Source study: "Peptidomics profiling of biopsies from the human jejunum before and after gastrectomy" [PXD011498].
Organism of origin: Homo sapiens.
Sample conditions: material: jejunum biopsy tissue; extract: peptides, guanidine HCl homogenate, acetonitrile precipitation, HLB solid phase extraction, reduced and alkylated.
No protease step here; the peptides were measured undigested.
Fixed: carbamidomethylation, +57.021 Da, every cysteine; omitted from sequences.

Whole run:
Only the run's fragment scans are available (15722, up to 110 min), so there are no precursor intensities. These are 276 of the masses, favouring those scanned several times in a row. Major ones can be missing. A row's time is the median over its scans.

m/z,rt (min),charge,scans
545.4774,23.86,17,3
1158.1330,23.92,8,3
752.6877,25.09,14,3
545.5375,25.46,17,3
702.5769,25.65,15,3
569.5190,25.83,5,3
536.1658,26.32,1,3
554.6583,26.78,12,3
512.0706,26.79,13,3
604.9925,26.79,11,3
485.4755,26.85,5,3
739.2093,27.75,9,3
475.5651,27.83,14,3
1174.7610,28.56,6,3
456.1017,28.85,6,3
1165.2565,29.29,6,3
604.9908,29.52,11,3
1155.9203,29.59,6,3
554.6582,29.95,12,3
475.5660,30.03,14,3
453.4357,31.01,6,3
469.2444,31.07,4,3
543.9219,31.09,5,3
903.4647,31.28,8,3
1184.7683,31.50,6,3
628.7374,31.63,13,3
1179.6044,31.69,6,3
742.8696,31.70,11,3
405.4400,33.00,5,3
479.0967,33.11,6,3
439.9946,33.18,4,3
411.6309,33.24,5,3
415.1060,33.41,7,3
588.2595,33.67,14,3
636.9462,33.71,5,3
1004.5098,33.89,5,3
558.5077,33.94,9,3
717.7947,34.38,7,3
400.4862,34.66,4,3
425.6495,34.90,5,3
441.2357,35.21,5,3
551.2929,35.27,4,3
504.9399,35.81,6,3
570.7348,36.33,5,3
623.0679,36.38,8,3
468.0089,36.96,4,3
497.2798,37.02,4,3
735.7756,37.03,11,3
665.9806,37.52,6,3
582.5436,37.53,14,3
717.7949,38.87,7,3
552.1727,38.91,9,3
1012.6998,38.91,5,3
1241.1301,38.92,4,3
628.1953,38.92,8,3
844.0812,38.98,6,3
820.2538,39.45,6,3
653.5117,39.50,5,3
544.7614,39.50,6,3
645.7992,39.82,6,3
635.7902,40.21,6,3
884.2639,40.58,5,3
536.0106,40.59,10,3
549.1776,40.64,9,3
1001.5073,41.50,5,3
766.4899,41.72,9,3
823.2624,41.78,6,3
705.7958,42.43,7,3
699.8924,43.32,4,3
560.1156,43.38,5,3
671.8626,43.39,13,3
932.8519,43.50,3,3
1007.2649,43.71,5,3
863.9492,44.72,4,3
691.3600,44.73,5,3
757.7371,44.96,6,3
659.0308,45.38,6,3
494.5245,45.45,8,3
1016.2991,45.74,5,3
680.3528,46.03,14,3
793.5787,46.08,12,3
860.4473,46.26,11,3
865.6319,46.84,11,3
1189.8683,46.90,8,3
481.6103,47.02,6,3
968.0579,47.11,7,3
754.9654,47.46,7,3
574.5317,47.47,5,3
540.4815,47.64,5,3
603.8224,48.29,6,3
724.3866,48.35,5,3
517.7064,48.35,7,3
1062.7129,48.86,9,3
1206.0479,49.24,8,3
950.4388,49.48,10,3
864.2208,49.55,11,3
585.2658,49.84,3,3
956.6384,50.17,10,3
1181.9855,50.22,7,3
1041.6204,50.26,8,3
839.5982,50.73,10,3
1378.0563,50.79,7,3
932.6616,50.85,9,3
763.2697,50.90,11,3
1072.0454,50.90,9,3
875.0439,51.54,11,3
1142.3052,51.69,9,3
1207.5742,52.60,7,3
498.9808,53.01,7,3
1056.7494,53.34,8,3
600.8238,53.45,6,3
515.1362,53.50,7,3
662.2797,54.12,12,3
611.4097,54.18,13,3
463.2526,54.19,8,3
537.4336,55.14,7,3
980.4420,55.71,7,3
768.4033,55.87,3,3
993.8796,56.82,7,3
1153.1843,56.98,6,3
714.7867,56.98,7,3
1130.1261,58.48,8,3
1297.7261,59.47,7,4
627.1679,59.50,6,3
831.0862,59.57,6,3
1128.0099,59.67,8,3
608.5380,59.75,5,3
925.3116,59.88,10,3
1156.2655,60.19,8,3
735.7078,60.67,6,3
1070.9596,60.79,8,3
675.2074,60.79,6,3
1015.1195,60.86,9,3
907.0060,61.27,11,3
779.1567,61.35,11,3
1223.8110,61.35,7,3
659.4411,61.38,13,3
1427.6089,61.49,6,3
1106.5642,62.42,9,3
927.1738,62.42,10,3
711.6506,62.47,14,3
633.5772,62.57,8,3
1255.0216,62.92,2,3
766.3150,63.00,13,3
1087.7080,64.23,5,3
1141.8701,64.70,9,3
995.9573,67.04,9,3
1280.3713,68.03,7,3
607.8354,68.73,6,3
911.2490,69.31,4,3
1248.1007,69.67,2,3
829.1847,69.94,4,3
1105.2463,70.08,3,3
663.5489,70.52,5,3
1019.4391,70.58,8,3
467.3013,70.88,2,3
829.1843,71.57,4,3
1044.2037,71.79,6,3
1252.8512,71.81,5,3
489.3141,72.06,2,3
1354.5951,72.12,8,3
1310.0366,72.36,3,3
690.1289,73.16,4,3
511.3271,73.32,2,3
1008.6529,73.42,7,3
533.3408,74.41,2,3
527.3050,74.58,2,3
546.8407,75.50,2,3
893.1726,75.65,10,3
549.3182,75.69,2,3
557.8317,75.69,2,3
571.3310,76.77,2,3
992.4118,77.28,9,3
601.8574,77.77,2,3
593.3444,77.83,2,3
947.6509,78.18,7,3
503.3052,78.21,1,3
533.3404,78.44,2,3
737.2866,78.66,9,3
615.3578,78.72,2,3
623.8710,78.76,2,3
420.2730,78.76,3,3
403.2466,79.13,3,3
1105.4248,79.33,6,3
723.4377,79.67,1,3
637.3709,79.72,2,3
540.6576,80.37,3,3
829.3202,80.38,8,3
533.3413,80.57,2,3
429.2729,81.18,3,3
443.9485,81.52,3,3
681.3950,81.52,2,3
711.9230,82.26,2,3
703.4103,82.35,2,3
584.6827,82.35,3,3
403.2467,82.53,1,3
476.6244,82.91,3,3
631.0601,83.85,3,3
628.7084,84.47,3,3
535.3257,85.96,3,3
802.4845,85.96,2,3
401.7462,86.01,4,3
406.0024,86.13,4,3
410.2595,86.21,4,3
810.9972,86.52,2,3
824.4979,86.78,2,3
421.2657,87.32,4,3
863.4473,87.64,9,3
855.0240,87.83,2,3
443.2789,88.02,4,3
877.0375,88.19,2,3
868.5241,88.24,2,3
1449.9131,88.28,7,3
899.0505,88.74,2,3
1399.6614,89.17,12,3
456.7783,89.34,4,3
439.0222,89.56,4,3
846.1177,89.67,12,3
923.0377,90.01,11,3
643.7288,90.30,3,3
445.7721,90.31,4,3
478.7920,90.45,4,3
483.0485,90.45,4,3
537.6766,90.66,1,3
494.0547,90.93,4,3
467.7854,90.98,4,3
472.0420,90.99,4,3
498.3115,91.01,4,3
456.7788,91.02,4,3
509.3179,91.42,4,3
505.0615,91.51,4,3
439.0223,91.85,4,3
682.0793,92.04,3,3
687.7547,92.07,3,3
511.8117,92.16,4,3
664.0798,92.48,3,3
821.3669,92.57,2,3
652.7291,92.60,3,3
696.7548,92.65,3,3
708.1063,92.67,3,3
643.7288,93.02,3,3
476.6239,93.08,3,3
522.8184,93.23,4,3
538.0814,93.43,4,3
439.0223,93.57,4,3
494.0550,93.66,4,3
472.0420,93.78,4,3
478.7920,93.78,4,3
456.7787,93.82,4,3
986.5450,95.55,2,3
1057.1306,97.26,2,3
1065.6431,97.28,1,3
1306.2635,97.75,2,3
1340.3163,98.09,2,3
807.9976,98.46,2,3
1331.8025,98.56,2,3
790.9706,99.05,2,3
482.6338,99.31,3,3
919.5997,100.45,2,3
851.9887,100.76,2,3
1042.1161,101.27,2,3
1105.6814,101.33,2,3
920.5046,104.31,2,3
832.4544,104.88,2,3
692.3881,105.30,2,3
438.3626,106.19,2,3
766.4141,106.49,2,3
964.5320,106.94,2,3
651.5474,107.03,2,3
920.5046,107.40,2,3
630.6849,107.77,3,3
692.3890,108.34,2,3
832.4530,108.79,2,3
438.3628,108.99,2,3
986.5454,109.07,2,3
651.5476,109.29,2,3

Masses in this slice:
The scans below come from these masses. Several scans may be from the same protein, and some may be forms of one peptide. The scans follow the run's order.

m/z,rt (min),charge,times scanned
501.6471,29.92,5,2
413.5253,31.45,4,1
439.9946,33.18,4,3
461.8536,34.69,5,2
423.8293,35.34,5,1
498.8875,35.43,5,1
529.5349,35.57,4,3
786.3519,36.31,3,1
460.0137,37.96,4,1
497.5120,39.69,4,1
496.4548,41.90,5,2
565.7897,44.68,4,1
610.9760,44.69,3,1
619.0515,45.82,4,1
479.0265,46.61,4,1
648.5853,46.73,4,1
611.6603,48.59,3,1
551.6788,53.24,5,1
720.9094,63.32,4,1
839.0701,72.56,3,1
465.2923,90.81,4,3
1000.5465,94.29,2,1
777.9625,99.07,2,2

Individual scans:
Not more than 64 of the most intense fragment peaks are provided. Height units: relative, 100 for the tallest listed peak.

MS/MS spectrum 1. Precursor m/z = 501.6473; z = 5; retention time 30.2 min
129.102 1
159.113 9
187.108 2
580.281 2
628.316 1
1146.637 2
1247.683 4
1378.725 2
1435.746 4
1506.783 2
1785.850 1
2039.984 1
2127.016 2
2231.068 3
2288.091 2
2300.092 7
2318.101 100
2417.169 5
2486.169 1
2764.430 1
Interpretation: SVSSSSYRRMFGGPGTASRPSSSR
How sure: uncertain
From: Vimentin (VIM, P08670), if the peptide is right
Interpreted peaks: 159.113 a2 | 187.108 b2 | 2039.984 y19-NH3 | 2127.016 y20-NH3 | 2231.068 y21 | 2300.092 y22-H2O | 2318.101 y22 | 2417.169 y23

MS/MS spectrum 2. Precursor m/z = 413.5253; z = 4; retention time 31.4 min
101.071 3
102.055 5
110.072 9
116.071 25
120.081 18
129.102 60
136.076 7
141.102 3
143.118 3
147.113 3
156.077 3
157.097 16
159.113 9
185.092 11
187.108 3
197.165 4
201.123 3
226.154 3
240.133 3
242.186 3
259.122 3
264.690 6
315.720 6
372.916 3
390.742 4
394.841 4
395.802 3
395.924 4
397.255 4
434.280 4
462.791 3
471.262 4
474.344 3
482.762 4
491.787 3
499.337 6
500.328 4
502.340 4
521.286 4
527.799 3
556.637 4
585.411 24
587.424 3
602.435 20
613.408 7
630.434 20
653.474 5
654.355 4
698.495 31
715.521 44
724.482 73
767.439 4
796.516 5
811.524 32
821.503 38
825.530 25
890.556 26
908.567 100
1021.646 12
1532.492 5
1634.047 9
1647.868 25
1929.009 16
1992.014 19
Interpretation: KLKFIIPSPKRPVK
How sure: secure
From: Apolipoprotein B-100 (APOB, P04114)
Interpreted peaks: 120.081 F immonium | 129.102 y1-H2O | 147.113 y1 | 242.186 b2 | 315.720 b5++ | 397.255 y7-H2O++ | 499.337 y4 | 500.328 b4-NH3 | 502.340 internal LKFI | 602.435 a5 | 613.408 b5-NH3 | 630.434 b5 | 724.482 y6 | 890.556 y8-H2O | 908.567 y8 | 1021.646 y9

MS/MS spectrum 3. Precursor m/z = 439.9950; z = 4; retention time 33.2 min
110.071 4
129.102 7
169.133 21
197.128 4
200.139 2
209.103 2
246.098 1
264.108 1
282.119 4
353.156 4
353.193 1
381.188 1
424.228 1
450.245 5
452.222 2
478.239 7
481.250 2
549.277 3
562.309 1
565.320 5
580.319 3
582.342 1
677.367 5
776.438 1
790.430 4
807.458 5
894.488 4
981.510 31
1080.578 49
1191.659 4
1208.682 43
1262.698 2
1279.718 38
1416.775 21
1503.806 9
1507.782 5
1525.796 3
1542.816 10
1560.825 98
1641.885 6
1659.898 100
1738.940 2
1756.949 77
Interpretation: PVGSHAKVSSPQPRGPR
How sure: secure
From: Gastric inhibitory polypeptide (GIP, P09681)
Interpreted peaks: 110.071 H immonium | 169.133 a2 | 197.128 b2 | 200.139 internal AK | 209.103 internal HA | 264.108 internal GSH-H2O | 282.119 internal GSH | 353.156 internal GSHA | 381.188 internal VGSH | 424.228 internal SHAK | 450.245 a5 | 478.239 b5 | 549.277 b6 | 565.320 y5-NH3 | 582.342 y5 | 677.367 b7 | 776.438 b8 | 790.430 y7-NH3 | 807.458 y7 | 894.488 y8 | 981.510 y9 | 1080.578 y10 | 1191.659 y11-NH3 | 1208.682 y11 | 1262.698 y12-NH3 | 1279.718 y12 | 1416.775 y13 | 1503.806 y14 | 1542.816 y15-H2O | 1560.825 y15 | 1641.885 y16-H2O | 1659.898 y16 | 1756.949 precursor

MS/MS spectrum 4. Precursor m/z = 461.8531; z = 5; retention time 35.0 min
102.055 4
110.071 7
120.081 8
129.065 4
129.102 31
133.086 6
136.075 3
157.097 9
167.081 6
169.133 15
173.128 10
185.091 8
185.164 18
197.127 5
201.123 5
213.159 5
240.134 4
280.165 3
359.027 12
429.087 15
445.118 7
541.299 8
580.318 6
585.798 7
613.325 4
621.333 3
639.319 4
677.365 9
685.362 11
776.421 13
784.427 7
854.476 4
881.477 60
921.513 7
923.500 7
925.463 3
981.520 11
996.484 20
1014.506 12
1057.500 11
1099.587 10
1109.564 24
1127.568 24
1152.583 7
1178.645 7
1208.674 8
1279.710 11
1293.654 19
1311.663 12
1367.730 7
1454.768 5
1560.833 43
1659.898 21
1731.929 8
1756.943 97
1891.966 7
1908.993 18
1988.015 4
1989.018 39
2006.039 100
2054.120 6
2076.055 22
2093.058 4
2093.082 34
Interpretation: EKKEGHFSALPSLPVGSHAKVS
How sure: probable
From: Gastric inhibitory polypeptide (GIP, P09681)
Interpreted peaks: 102.055 a1 | 110.071 H immonium | 120.081 F immonium | 240.134 b2-H2O | 541.299 y5 | 685.362 y7 | 784.427 y8 | 881.477 y9 | 925.463 b8-H2O | 996.484 b9-H2O | 1014.506 b9 | 1099.587 a10 | 1109.564 b10-H2O | 1127.568 b10 | 1178.645 y12 | 1293.654 b12-H2O | 1311.663 b12 | 1659.898 b16-H2O

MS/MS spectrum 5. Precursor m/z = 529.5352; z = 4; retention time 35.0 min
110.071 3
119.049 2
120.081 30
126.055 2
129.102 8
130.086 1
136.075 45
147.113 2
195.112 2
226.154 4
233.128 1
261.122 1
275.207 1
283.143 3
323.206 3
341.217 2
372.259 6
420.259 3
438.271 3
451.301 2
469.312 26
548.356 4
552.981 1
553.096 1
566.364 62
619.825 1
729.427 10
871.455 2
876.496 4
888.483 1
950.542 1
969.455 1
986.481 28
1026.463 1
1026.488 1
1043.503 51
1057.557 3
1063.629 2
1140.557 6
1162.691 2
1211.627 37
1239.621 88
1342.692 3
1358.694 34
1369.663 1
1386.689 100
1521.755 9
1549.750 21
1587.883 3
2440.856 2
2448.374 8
Interpretation: RGLRVCEDGPVFYPPPKK
How sure: secure
From: Ribonuclease T2 (RNASET2, O00584)
Interpreted peaks: 120.081 F immonium | 129.102 y1-H2O | 130.086 y1-NH3 | 136.075 Y immonium | 147.113 y1 | 195.112 internal PP | 226.154 internal PK | 233.128 internal YP-CO | 261.122 internal YP | 275.207 y2 | 323.206 internal PPK | 372.259 y3 | 420.259 internal PPPK | 451.301 y4-H2O | 469.312 y4 | 566.364 y5 | 729.427 y6 | 871.455 b7 | 876.496 y7 | 969.455 b8-NH3 | 986.481 b8 | 1043.503 b9 | 1140.557 b10 | 1211.627 a11 | 1239.621 b11 | 1358.694 a12 | 1369.663 b12-NH3 | 1386.689 b12 | 1521.755 a13 | 1549.750 b13

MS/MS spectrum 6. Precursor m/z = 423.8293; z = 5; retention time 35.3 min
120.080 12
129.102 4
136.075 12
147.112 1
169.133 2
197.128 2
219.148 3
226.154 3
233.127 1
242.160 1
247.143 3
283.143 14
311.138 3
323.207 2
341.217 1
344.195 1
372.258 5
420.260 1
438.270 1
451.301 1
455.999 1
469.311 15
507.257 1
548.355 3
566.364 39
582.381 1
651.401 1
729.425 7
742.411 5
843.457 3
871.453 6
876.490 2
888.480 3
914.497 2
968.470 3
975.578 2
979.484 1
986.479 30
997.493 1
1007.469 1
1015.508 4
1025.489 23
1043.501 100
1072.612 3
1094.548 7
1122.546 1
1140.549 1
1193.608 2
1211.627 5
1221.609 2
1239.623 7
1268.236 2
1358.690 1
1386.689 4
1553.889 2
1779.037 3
Same neutral mass as scan 5, in a different charge state and at about the same time. Shared peaks include that scan's b11, b12, y1, y3, y4, y5, y6 and y7.
Interpretation: RGLRVCEDGPVFYPPPKK
How sure: secure
From: Ribonuclease T2 (RNASET2, O00584)
Interpreted peaks: 120.080 F immonium | 129.102 y1-H2O | 136.075 Y immonium | 147.112 y1 | 169.133 internal PV-CO | 197.128 internal PV | 219.148 internal VF-CO | 226.154 internal PK | 242.160 b4++ | 247.143 internal VF | 283.143 internal FY-CO | 311.138 internal FY | 323.207 internal PPK | 344.195 internal PVF | 372.258 y3 | 420.260 internal PPPK | 451.301 y4-H2O | 469.311 y4 | 507.257 internal PVFY | 566.364 y5 | 582.381 b5 | 729.425 y6 | 742.411 b6 | 843.457 a7 | 871.453 b7 | 876.490 y7 | 968.470 b8-H2O | 986.479 b8 | 1015.508 a9 | 1025.489 b9-H2O | 1043.501 b9 | 1072.612 y9 | 1122.546 b10-H2O | 1140.549 b10 | 1211.627 a11 | 1221.609 b11-H2O | 1239.623 b11 | 1358.690 a12 | 1386.689 b12

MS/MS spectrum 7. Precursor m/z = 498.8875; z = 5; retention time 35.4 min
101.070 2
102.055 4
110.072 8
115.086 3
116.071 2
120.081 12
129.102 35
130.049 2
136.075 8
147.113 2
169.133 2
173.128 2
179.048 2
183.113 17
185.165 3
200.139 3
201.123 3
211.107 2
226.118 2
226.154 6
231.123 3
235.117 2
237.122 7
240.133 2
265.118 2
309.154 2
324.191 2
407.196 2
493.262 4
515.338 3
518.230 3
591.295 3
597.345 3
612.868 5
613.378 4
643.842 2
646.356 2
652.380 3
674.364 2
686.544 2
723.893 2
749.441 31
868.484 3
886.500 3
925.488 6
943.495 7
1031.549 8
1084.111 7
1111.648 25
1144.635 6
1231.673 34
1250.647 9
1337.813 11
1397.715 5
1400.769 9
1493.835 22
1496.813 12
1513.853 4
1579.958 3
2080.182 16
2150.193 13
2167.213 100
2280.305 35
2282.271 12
Interpretation: [Gln->pyro-Glu]-QVLSTRNENKLLPKHPHLVRQ
How sure: secure
From: Desmoglein-2 (DSG2, Q14126)
Interpreted peaks: 101.070 Q immonium | 102.055 E immonium | 110.072 H immonium | 130.049 y1-NH3 | 173.128 internal LS-CO | 183.113 a2 | 201.123 internal LS | 211.107 b2 | 226.154 internal PK | 235.117 internal HP | 324.191 b3 | 612.868 y10++ | 749.441 y6 | 886.500 y7 | 1084.111 y18++ | 1111.648 y9 | 1337.813 y11 | 1579.958 y13 | 2080.182 y17 | 2150.193 y18-NH3 | 2167.213 y18 | 2280.305 y19

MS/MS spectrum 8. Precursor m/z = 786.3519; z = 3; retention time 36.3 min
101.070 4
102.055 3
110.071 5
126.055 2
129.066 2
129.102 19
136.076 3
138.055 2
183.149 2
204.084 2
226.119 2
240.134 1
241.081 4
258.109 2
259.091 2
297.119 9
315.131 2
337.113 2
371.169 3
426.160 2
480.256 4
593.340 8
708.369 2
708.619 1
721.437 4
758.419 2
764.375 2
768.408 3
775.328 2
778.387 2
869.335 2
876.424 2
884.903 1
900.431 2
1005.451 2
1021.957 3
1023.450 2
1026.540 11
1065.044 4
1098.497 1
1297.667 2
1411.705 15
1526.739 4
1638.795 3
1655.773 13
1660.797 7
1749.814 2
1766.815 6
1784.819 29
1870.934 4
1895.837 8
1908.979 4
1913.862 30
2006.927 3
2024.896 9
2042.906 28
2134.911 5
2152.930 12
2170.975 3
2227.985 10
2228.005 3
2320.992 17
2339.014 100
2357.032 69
Interpretation: EGQEEEEDNRDSSMKLSFRA
How sure: secure
From: Chromogranin-A (CHGA, P10645)
Interpreted peaks: 101.070 Q immonium | 102.055 a1 | 241.081 internal EE-H2O | 258.109 internal QE | 259.091 internal EE | 297.119 b3-H2O | 315.131 b3 | 426.160 b4-H2O | 480.256 y4 | 593.340 y5 | 721.437 y6 | 1021.957 y17++ | 1026.540 y9 | 1297.667 y11 | 1411.705 y12 | 1526.739 y13 | 1655.773 y14 | 1766.815 y15-H2O | 1784.819 y15 | 1895.837 y16-H2O | 1913.862 y16 | 2024.896 y17-H2O | 2042.906 y17 | 2170.975 y18 | 2227.985 y19 | 2357.032 precursor

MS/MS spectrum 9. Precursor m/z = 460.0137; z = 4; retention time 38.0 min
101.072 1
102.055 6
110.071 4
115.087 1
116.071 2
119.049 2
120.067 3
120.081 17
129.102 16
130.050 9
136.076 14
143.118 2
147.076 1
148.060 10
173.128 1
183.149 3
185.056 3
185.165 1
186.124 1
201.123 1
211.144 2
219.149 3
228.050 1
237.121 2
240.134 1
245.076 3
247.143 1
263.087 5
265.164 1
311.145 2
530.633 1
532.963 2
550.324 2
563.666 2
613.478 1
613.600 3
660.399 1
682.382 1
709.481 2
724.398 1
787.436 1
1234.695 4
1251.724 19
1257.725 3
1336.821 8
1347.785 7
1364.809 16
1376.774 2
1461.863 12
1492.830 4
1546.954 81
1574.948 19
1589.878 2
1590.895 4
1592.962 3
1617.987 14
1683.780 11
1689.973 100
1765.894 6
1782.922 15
Interpretation: VARLIRQEERLPIDE
How sure: probable
From: Neprilysin (MME, P08473)
Interpreted peaks: 101.072 Q immonium | 102.055 E immonium | 130.050 y1-H2O | 143.118 a2 | 148.060 y1 | 183.149 internal LP-CO | 211.144 internal LP | 245.076 y2-H2O | 263.087 y2 | 709.481 b6 | 724.398 y6-H2O | 1234.695 b10-NH3 | 1251.724 b10 | 1336.821 a11 | 1347.785 b11-NH3 | 1364.809 b11 | 1461.863 b12 | 1546.954 a13 | 1574.948 b13 | 1689.973 b14

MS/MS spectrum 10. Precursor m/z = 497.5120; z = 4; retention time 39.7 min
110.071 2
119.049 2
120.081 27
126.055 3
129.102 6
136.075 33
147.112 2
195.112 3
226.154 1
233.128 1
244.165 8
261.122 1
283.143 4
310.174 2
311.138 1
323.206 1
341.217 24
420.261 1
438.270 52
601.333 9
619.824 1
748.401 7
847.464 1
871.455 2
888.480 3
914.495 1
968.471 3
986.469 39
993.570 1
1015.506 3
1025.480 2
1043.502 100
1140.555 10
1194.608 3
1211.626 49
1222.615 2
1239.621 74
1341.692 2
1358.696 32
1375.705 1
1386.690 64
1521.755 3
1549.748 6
Against scan 6, this peptide measures about 128.09 Da lighter. Recurring here: that scan's b7, b9, b10, b11, b12 and y1. Shifted by that mass: scan 6's y3 to 244.165 (y2 here), y4 to 341.217 (y3 here), y5 to 438.270 (y4 here), y6 to 601.333 (y5 here), y7 to 748.401 (y6 here).
Interpretation: RGLRVCEDGPVFYPPPK
How sure: secure
From: Ribonuclease T2 (RNASET2, O00584)
Interpreted peaks: 120.081 F immonium | 129.102 y1-H2O | 136.075 Y immonium | 147.112 y1 | 195.112 internal PP | 226.154 y2-H2O | 233.128 internal YP-CO | 244.165 y2 | 261.122 internal YP | 283.143 internal FY-CO | 311.138 internal FY | 323.206 y3-H2O | 341.217 y3 | 420.261 y4-H2O | 438.270 y4 | 601.333 y5 | 748.401 y6 | 847.464 y7 | 871.455 b7 | 968.471 b8-H2O | 1015.506 a9 | 1043.502 b9 | 1140.555 b10 | 1211.626 a11 | 1239.621 b11 | 1358.696 a12 | 1386.690 b12 | 1521.755 a13 | 1549.748 b13

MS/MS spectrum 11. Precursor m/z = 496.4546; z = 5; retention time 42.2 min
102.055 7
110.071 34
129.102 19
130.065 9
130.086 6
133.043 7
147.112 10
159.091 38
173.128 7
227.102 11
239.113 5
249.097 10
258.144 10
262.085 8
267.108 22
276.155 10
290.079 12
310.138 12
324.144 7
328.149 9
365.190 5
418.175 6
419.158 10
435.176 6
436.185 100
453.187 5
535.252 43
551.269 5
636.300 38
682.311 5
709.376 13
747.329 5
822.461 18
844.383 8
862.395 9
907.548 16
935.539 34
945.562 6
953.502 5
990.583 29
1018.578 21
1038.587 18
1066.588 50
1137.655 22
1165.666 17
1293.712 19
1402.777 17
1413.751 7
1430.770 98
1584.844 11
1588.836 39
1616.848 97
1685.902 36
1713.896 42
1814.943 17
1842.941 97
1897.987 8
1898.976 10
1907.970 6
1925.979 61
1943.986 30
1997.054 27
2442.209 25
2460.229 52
Interpretation: HEWKKLIMVQHWPETVCEK
How sure: secure
From: Ribonuclease T2 (RNASET2, O00584)
Interpreted peaks: 102.055 E immonium | 110.071 H immonium | 129.102 y1-H2O | 130.086 y1-NH3 | 133.043 C(cam) immonium | 147.112 y1 | 159.091 W immonium | 227.102 internal PE | 239.113 a2 | 249.097 b2-H2O | 258.144 y2-H2O | 262.085 internal CE-CO | 267.108 b2 | 276.155 y2 | 290.079 internal CE | 310.138 y5-NH3++ | 324.144 internal HW | 328.149 internal PET | 365.190 internal VQH | 418.175 y3-H2O | 419.158 y3-NH3 | 435.176 b3-H2O | 436.185 y3 | 453.187 b3 | 535.252 y4 | 551.269 internal VQHW | 636.300 y5 | 709.376 b5 | 747.329 y6-H2O | 822.461 b6 | 844.383 y7-H2O | 862.395 y7 | 907.548 a7 | 935.539 b7 | 1038.587 a8 | 1066.588 b8 | 1293.712 b10 | 1402.777 a11 | 1413.751 b11-NH3 | 1430.770 b11 | 1616.848 b12 | 1685.902 a13 | 1713.896 b13 | 1814.943 a14 | 1842.941 b14 | 1925.979 b15-H2O | 1943.986 b15

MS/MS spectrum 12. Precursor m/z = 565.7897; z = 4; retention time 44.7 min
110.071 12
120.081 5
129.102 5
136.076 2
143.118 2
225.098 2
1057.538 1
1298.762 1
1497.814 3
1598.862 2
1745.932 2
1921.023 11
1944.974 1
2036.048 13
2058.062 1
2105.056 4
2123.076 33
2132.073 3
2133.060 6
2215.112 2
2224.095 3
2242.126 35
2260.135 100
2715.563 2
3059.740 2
Interpretation: HSDGTFTSELSRLREGARLQ
How sure: probable
From: Secretin (SCT, P09683)
Interpreted peaks: 110.071 H immonium | 120.081 F immonium | 225.098 b2 | 1057.538 b19++ | 1298.762 y11 | 1497.814 y13-NH3 | 1598.862 y14-NH3 | 1745.932 y15-NH3 | 1921.023 y17 | 2036.048 y18 | 2105.056 y19-H2O | 2123.076 y19 | 2260.135 precursor

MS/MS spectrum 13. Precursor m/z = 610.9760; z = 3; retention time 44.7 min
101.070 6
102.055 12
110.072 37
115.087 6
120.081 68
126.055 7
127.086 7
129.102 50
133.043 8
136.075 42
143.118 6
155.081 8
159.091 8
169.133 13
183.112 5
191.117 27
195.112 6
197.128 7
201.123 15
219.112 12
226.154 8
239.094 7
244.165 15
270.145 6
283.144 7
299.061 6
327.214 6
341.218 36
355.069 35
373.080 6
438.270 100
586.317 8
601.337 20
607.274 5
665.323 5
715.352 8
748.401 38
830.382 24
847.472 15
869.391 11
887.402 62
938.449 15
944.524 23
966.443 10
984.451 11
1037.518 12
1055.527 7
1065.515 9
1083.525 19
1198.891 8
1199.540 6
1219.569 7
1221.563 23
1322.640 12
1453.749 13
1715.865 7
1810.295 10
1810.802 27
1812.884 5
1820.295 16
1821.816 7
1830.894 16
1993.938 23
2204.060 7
Compared with scan 10, this peptide measures about 156.11 Da lighter. The peaks in common include that scan's y2, y3, y4, y5, y6 and y7. Shifted by that mass: scan 10's b7 to 715.352 (b6 here), b9 to 887.402 (b8 here), b10 to 984.451 (b9 here), b11 to 1083.525 (b10 here).
Interpretation: GLRVCEDGPVFYPPPK
How sure: secure
From: Ribonuclease T2 (RNASET2, O00584)
Interpreted peaks: 102.055 E immonium | 120.081 F immonium | 127.086 internal GP-CO | 129.102 y1-H2O | 133.043 C(cam) immonium | 136.075 Y immonium | 143.118 a2 | 155.081 internal GP | 169.133 internal PV-CO | 195.112 internal PP | 197.128 internal PV | 226.154 y2-H2O | 244.165 y2 | 327.214 b3 | 341.218 y3 | 438.270 y4 | 586.317 b5 | 601.337 y5 | 715.352 b6 | 748.401 y6 | 830.382 b7 | 847.472 y7 | 869.391 b8-H2O | 887.402 b8 | 944.524 y8 | 966.443 b9-H2O | 984.451 b9 | 1055.527 a10 | 1065.515 b10-H2O | 1083.525 b10

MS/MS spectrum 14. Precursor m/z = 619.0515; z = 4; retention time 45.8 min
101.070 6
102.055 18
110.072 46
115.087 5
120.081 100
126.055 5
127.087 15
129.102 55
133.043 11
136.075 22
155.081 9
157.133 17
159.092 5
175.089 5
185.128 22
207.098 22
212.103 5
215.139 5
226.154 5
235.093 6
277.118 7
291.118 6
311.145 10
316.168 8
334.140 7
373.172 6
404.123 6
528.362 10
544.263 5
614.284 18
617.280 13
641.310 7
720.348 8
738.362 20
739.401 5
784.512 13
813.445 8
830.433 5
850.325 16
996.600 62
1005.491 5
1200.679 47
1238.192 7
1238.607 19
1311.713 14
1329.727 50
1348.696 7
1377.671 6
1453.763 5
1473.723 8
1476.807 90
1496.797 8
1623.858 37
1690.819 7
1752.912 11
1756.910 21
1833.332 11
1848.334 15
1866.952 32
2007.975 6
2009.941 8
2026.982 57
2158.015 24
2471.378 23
Interpretation: IAMMCNEFFEGFPDKQPRKK
How sure: secure
From: Protein S100-A4 (S100A4, P26447)
Interpreted peaks: 101.070 Q immonium | 102.055 E immonium | 120.081 F immonium | 129.102 y1-H2O | 133.043 C(cam) immonium | 157.133 a2 | 185.128 b2 | 277.118 internal EF | 316.168 b3 | 334.140 internal FEG | 404.123 internal CNE | 528.362 y4 | 784.512 y6 | 850.325 b7 | 996.600 y8 | 1005.491 y16-NH3++ | 1200.679 y10 | 1311.713 y11-H2O | 1329.727 y11 | 1476.807 y12 | 1623.858 y13 | 1752.912 y14 | 1866.952 y15 | 2009.941 y16-NH3 | 2026.982 y16 | 2158.015 y17

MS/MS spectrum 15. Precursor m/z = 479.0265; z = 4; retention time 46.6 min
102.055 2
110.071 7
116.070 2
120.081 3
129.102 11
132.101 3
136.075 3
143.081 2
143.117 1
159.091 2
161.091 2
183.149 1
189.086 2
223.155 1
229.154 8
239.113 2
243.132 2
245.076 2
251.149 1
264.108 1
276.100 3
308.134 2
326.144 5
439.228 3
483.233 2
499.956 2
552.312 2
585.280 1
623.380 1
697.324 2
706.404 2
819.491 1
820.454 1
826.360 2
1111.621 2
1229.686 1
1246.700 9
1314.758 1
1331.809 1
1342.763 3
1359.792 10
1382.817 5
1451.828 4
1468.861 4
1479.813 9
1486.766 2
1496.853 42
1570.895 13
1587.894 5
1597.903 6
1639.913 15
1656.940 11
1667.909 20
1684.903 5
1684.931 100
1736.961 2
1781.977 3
Interpretation: STHILQWLKRVHANPL
How sure: probable
From: Apolipoprotein B-100 (APOB, P04114)
Interpreted peaks: 110.071 H immonium | 132.101 y1 | 159.091 W immonium | 161.091 a2 | 189.086 b2 | 223.155 internal HI-CO | 229.154 y2 | 239.113 internal TH | 251.149 internal HI | 308.134 b3-H2O | 326.144 b3 | 439.228 b4 | 552.312 b5 | 1246.700 b10-NH3 | 1570.895 b13 | 1656.940 a14 | 1667.909 b14-NH3 | 1684.931 b14 | 1781.977 b15

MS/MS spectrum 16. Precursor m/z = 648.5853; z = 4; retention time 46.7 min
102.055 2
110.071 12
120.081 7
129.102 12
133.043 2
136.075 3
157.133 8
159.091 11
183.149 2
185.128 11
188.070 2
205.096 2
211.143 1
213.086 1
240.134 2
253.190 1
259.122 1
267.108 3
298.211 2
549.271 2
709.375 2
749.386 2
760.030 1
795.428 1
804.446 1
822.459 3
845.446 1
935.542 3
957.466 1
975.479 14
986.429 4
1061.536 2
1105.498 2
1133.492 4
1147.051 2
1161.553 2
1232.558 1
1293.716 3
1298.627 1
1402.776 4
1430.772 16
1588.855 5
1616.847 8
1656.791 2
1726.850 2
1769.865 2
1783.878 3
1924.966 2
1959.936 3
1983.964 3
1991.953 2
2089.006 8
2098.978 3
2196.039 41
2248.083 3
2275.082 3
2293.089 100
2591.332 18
Relative to scan 11, this peptide measures about 113.08 Da heavier. Shared peaks include that scan's b2, b5, b6, b7, b10, b11 and b12. Moved by the same mass: scan 11's y3 to 549.271 (y4 here), y5 to 749.386 (y6 here), y7 to 975.479 (y8 here).
Interpretation: HEWKKLIMVQHWPETVCEKI
How sure: probable
From: Ribonuclease T2 (RNASET2, O00584)
Interpreted peaks: 102.055 E immonium | 110.071 H immonium | 133.043 C(cam) immonium | 159.091 W immonium | 267.108 b2 | 549.271 y4 | 709.375 b5 | 749.386 y6 | 804.446 b6-H2O | 822.459 b6 | 935.542 b7 | 957.466 y8-H2O | 975.479 y8 | 1161.553 y9 | 1293.716 b10 | 1298.627 y10 | 1402.776 a11 | 1430.772 b11 | 1588.855 a12 | 1616.847 b12 | 1656.791 y13 | 1769.865 y14 | 2591.332 precursor

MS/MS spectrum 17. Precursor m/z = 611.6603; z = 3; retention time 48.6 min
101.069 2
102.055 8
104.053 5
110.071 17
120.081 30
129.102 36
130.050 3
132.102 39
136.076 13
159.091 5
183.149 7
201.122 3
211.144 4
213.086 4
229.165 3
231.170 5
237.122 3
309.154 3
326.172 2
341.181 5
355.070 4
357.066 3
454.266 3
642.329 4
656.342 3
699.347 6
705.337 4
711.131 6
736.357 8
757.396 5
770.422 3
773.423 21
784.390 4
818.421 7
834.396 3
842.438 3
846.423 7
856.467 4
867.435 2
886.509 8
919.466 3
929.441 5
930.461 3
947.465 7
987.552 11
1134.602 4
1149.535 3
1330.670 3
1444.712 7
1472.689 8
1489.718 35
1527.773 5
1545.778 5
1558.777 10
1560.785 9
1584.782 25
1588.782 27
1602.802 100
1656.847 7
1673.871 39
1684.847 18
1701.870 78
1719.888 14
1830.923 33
Interpretation: LPDKNMFTINRNTGVI
How sure: secure
From: Cadherin-1 (CDH1, P12830)
Interpreted peaks: 104.053 M immonium | 120.081 F immonium | 132.102 y1 | 183.149 a2 | 211.144 b2 | 213.086 internal PD | 231.170 y2 | 326.172 b3 | 341.181 internal PDK | 454.266 b4 | 699.347 b6 | 773.423 y7 | 818.421 a7 | 842.438 b15-H2O++ | 846.423 b7 | 886.509 y8 | 919.466 a8 | 947.465 b8 | 987.552 y9 | 1527.773 b13-H2O | 1545.778 b13 | 1584.782 b14-H2O | 1602.802 b14 | 1673.871 a15 | 1684.847 b15-NH3 | 1701.870 b15 | 1719.888 y15

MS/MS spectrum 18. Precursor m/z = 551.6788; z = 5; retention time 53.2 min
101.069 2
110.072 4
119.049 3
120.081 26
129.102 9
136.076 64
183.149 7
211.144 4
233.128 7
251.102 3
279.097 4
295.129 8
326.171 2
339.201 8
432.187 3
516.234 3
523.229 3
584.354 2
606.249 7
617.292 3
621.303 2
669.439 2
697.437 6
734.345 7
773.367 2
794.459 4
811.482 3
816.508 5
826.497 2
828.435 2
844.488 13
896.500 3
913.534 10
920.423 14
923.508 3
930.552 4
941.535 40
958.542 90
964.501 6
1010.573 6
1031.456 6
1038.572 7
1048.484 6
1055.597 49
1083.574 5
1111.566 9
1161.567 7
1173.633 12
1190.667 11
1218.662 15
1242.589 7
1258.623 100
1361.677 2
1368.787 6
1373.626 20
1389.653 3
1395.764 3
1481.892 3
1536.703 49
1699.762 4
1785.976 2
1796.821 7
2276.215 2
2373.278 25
Interpretation: KRLGELFNPYYDPLQWKSSHFE
How sure: secure
From: Secretogranin-1 (CHGB, P05060)
Interpreted peaks: 101.069 Q immonium | 110.072 H immonium | 120.081 F immonium | 136.076 Y immonium | 183.149 internal PL-CO | 211.144 internal PL | 251.102 internal YD-CO | 279.097 internal YD | 295.129 y2 | 326.171 internal DPL | 339.201 internal PLQ | 432.187 y3 | 516.234 y8-NH3++ | 584.354 b5 | 606.249 y5 | 621.303 y10-NH3++ | 669.439 a6 | 697.437 b6 | 734.345 y6 | 826.497 b7-H2O | 920.423 y7 | 930.552 a8 | 958.542 b8 | 1031.456 y8-NH3 | 1038.572 b9-NH3 | 1048.484 y8 | 1055.597 b9 | 1161.567 y9 | 1190.667 a10 | 1218.662 b10 | 1258.623 y10 | 1373.626 y11 | 1536.703 y12 | 1699.762 y13 | 1796.821 y14

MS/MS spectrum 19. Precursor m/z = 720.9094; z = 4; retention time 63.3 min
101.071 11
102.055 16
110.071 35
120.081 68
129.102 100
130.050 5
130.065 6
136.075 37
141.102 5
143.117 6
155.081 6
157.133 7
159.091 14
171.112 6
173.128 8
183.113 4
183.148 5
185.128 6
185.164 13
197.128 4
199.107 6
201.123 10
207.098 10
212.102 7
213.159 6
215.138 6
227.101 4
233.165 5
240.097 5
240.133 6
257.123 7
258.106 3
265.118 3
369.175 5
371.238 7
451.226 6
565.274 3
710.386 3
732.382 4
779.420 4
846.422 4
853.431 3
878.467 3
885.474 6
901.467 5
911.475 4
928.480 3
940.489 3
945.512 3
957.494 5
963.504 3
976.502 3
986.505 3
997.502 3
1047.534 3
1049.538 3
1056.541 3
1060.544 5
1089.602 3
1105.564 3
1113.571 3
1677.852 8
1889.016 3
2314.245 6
Interpretation: no peptide assigned

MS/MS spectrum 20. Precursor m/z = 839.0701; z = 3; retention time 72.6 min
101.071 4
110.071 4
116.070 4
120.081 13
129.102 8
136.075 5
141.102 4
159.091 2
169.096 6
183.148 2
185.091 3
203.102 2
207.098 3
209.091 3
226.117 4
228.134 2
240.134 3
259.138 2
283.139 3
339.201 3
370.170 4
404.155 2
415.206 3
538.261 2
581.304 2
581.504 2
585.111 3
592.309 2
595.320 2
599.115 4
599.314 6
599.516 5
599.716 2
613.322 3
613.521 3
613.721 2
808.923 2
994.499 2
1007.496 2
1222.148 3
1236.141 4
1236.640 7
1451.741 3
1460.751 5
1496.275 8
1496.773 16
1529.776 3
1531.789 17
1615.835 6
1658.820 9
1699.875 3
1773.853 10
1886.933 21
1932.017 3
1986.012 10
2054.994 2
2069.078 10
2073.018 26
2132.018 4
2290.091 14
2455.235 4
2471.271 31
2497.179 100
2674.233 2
Interpretation: QPGCSVLDEAFQRYRDLLFGSG
How sure: probable
From: Beta-hexosaminidase subunit alpha (HEXA, P06865)
Interpreted peaks: 101.071 a1 | 120.081 F immonium | 136.075 Y immonium | 209.091 b2-NH3 | 226.117 b2 | 283.139 b3 | 404.155 internal GCSV | 592.309 y10++ | 1529.776 y13 | 1658.820 y14 | 1773.853 y15 | 1886.933 y16 | 1986.012 y17 | 2054.994 y18-H2O | 2073.018 y18 | 2132.018 b18-NH3 | 2290.091 y20

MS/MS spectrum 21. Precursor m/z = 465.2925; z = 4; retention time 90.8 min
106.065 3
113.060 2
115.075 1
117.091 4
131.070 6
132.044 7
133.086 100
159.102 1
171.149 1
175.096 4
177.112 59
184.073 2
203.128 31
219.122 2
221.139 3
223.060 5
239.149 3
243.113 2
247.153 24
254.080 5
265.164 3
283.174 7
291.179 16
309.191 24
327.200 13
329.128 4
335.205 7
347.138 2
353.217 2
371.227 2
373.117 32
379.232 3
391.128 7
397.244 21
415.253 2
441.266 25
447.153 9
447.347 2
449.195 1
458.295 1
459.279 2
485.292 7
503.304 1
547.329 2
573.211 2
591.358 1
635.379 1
Interpretation: unidentified

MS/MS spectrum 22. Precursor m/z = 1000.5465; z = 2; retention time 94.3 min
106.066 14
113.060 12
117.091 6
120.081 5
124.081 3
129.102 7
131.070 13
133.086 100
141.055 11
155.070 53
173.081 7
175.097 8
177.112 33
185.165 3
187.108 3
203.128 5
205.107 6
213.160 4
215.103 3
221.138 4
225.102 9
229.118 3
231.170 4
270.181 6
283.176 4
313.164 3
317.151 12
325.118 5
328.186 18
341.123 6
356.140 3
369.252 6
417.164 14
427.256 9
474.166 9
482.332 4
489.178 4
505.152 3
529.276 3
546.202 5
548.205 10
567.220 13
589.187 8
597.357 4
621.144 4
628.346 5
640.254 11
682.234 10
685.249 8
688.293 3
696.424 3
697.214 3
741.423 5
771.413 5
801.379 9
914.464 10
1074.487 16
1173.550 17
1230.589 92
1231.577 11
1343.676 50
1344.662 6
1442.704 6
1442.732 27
Interpretation: [Acetyl]-MEEKQILCVGLVVLDVI
How sure: secure
From: Ketohexokinase (KHK, P50053)
Interpreted peaks: 213.160 y2-H2O | 231.170 y2 | 270.181 internal VGL | 328.186 y3-H2O | 369.252 internal VGLV | 427.256 internal VVLD | 688.293 b5 | 771.413 b13++ | 801.379 b6 | 914.464 b7 | 1074.487 b8 | 1173.550 b9 | 1230.589 b10 | 1343.676 b11 | 1442.732 b12

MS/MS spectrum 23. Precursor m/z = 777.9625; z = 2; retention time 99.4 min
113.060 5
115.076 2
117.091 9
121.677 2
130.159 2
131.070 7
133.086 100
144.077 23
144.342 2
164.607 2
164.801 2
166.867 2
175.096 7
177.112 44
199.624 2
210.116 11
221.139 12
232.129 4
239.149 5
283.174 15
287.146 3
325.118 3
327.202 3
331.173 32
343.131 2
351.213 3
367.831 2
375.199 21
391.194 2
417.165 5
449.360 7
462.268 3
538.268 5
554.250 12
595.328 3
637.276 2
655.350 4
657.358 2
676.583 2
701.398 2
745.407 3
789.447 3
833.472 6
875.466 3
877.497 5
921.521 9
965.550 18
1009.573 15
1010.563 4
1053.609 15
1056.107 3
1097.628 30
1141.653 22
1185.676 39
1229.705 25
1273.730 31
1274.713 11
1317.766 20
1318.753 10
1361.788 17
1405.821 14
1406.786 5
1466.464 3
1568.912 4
Interpretation: unknown

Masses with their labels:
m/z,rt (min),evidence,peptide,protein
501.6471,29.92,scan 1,SVSSSSYRRMFGGPGTASRPSSSR (uncertain),"VIM, if the peptide is right"
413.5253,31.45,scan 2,KLKFIIPSPKRPVK,APOB
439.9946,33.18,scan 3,PVGSHAKVSSPQPRGPR,GIP
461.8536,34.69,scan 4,EKKEGHFSALPSLPVGSHAKVS,GIP
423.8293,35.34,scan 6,RGLRVCEDGPVFYPPPKK,RNASET2
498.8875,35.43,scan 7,[Gln->pyro-Glu]-QVLSTRNENKLLPKHPHLVRQ,DSG2
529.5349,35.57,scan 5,RGLRVCEDGPVFYPPPKK,RNASET2
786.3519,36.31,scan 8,EGQEEEEDNRDSSMKLSFRA,CHGA
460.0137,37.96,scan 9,VARLIRQEERLPIDE,MME
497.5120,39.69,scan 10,RGLRVCEDGPVFYPPPK,RNASET2
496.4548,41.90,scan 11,HEWKKLIMVQHWPETVCEK,RNASET2
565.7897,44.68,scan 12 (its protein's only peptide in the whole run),HSDGTFTSELSRLREGARLQ,SCT (rests on one peptide)
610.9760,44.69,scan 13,GLRVCEDGPVFYPPPK,RNASET2
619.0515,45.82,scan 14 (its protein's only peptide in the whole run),IAMMCNEFFEGFPDKQPRKK,S100A4 (rests on one peptide)
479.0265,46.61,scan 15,STHILQWLKRVHANPL,APOB
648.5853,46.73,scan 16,HEWKKLIMVQHWPETVCEKI,RNASET2
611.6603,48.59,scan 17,LPDKNMFTINRNTGVI,CDH1
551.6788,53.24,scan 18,KRLGELFNPYYDPLQWKSSHFE,CHGB
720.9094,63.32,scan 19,unknown,-
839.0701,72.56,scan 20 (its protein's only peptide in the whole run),QPGCSVLDEAFQRYRDLLFGSG,HEXA (rests on one peptide)
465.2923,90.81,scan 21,"probably a PEG-type polymer or detergent, one of a series with steps of C2H4O",-
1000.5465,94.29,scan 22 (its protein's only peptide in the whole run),[Acetyl]-MEEKQILCVGLVVLDVI,KHK (rests on one peptide)
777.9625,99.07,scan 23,unknown,-

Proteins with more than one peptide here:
- Scans 2 and 15: 2 peptides of Apolipoprotein B-100 (APOB, P04114). These scans cover residues 391-406 and 921-934 of its 4563 residues.
- Scans 3 and 4: 2 peptides of Gastric inhibitory polypeptide (GIP, P09681). These scans cover residues 22-51 of its 153 residues.
- Scans 5, 6, 10, 11, 13 and 16: 5 peptides of Ribonuclease T2 (RNASET2, O00584). These scans cover residues 32-51 and 236-253 of its 256 residues.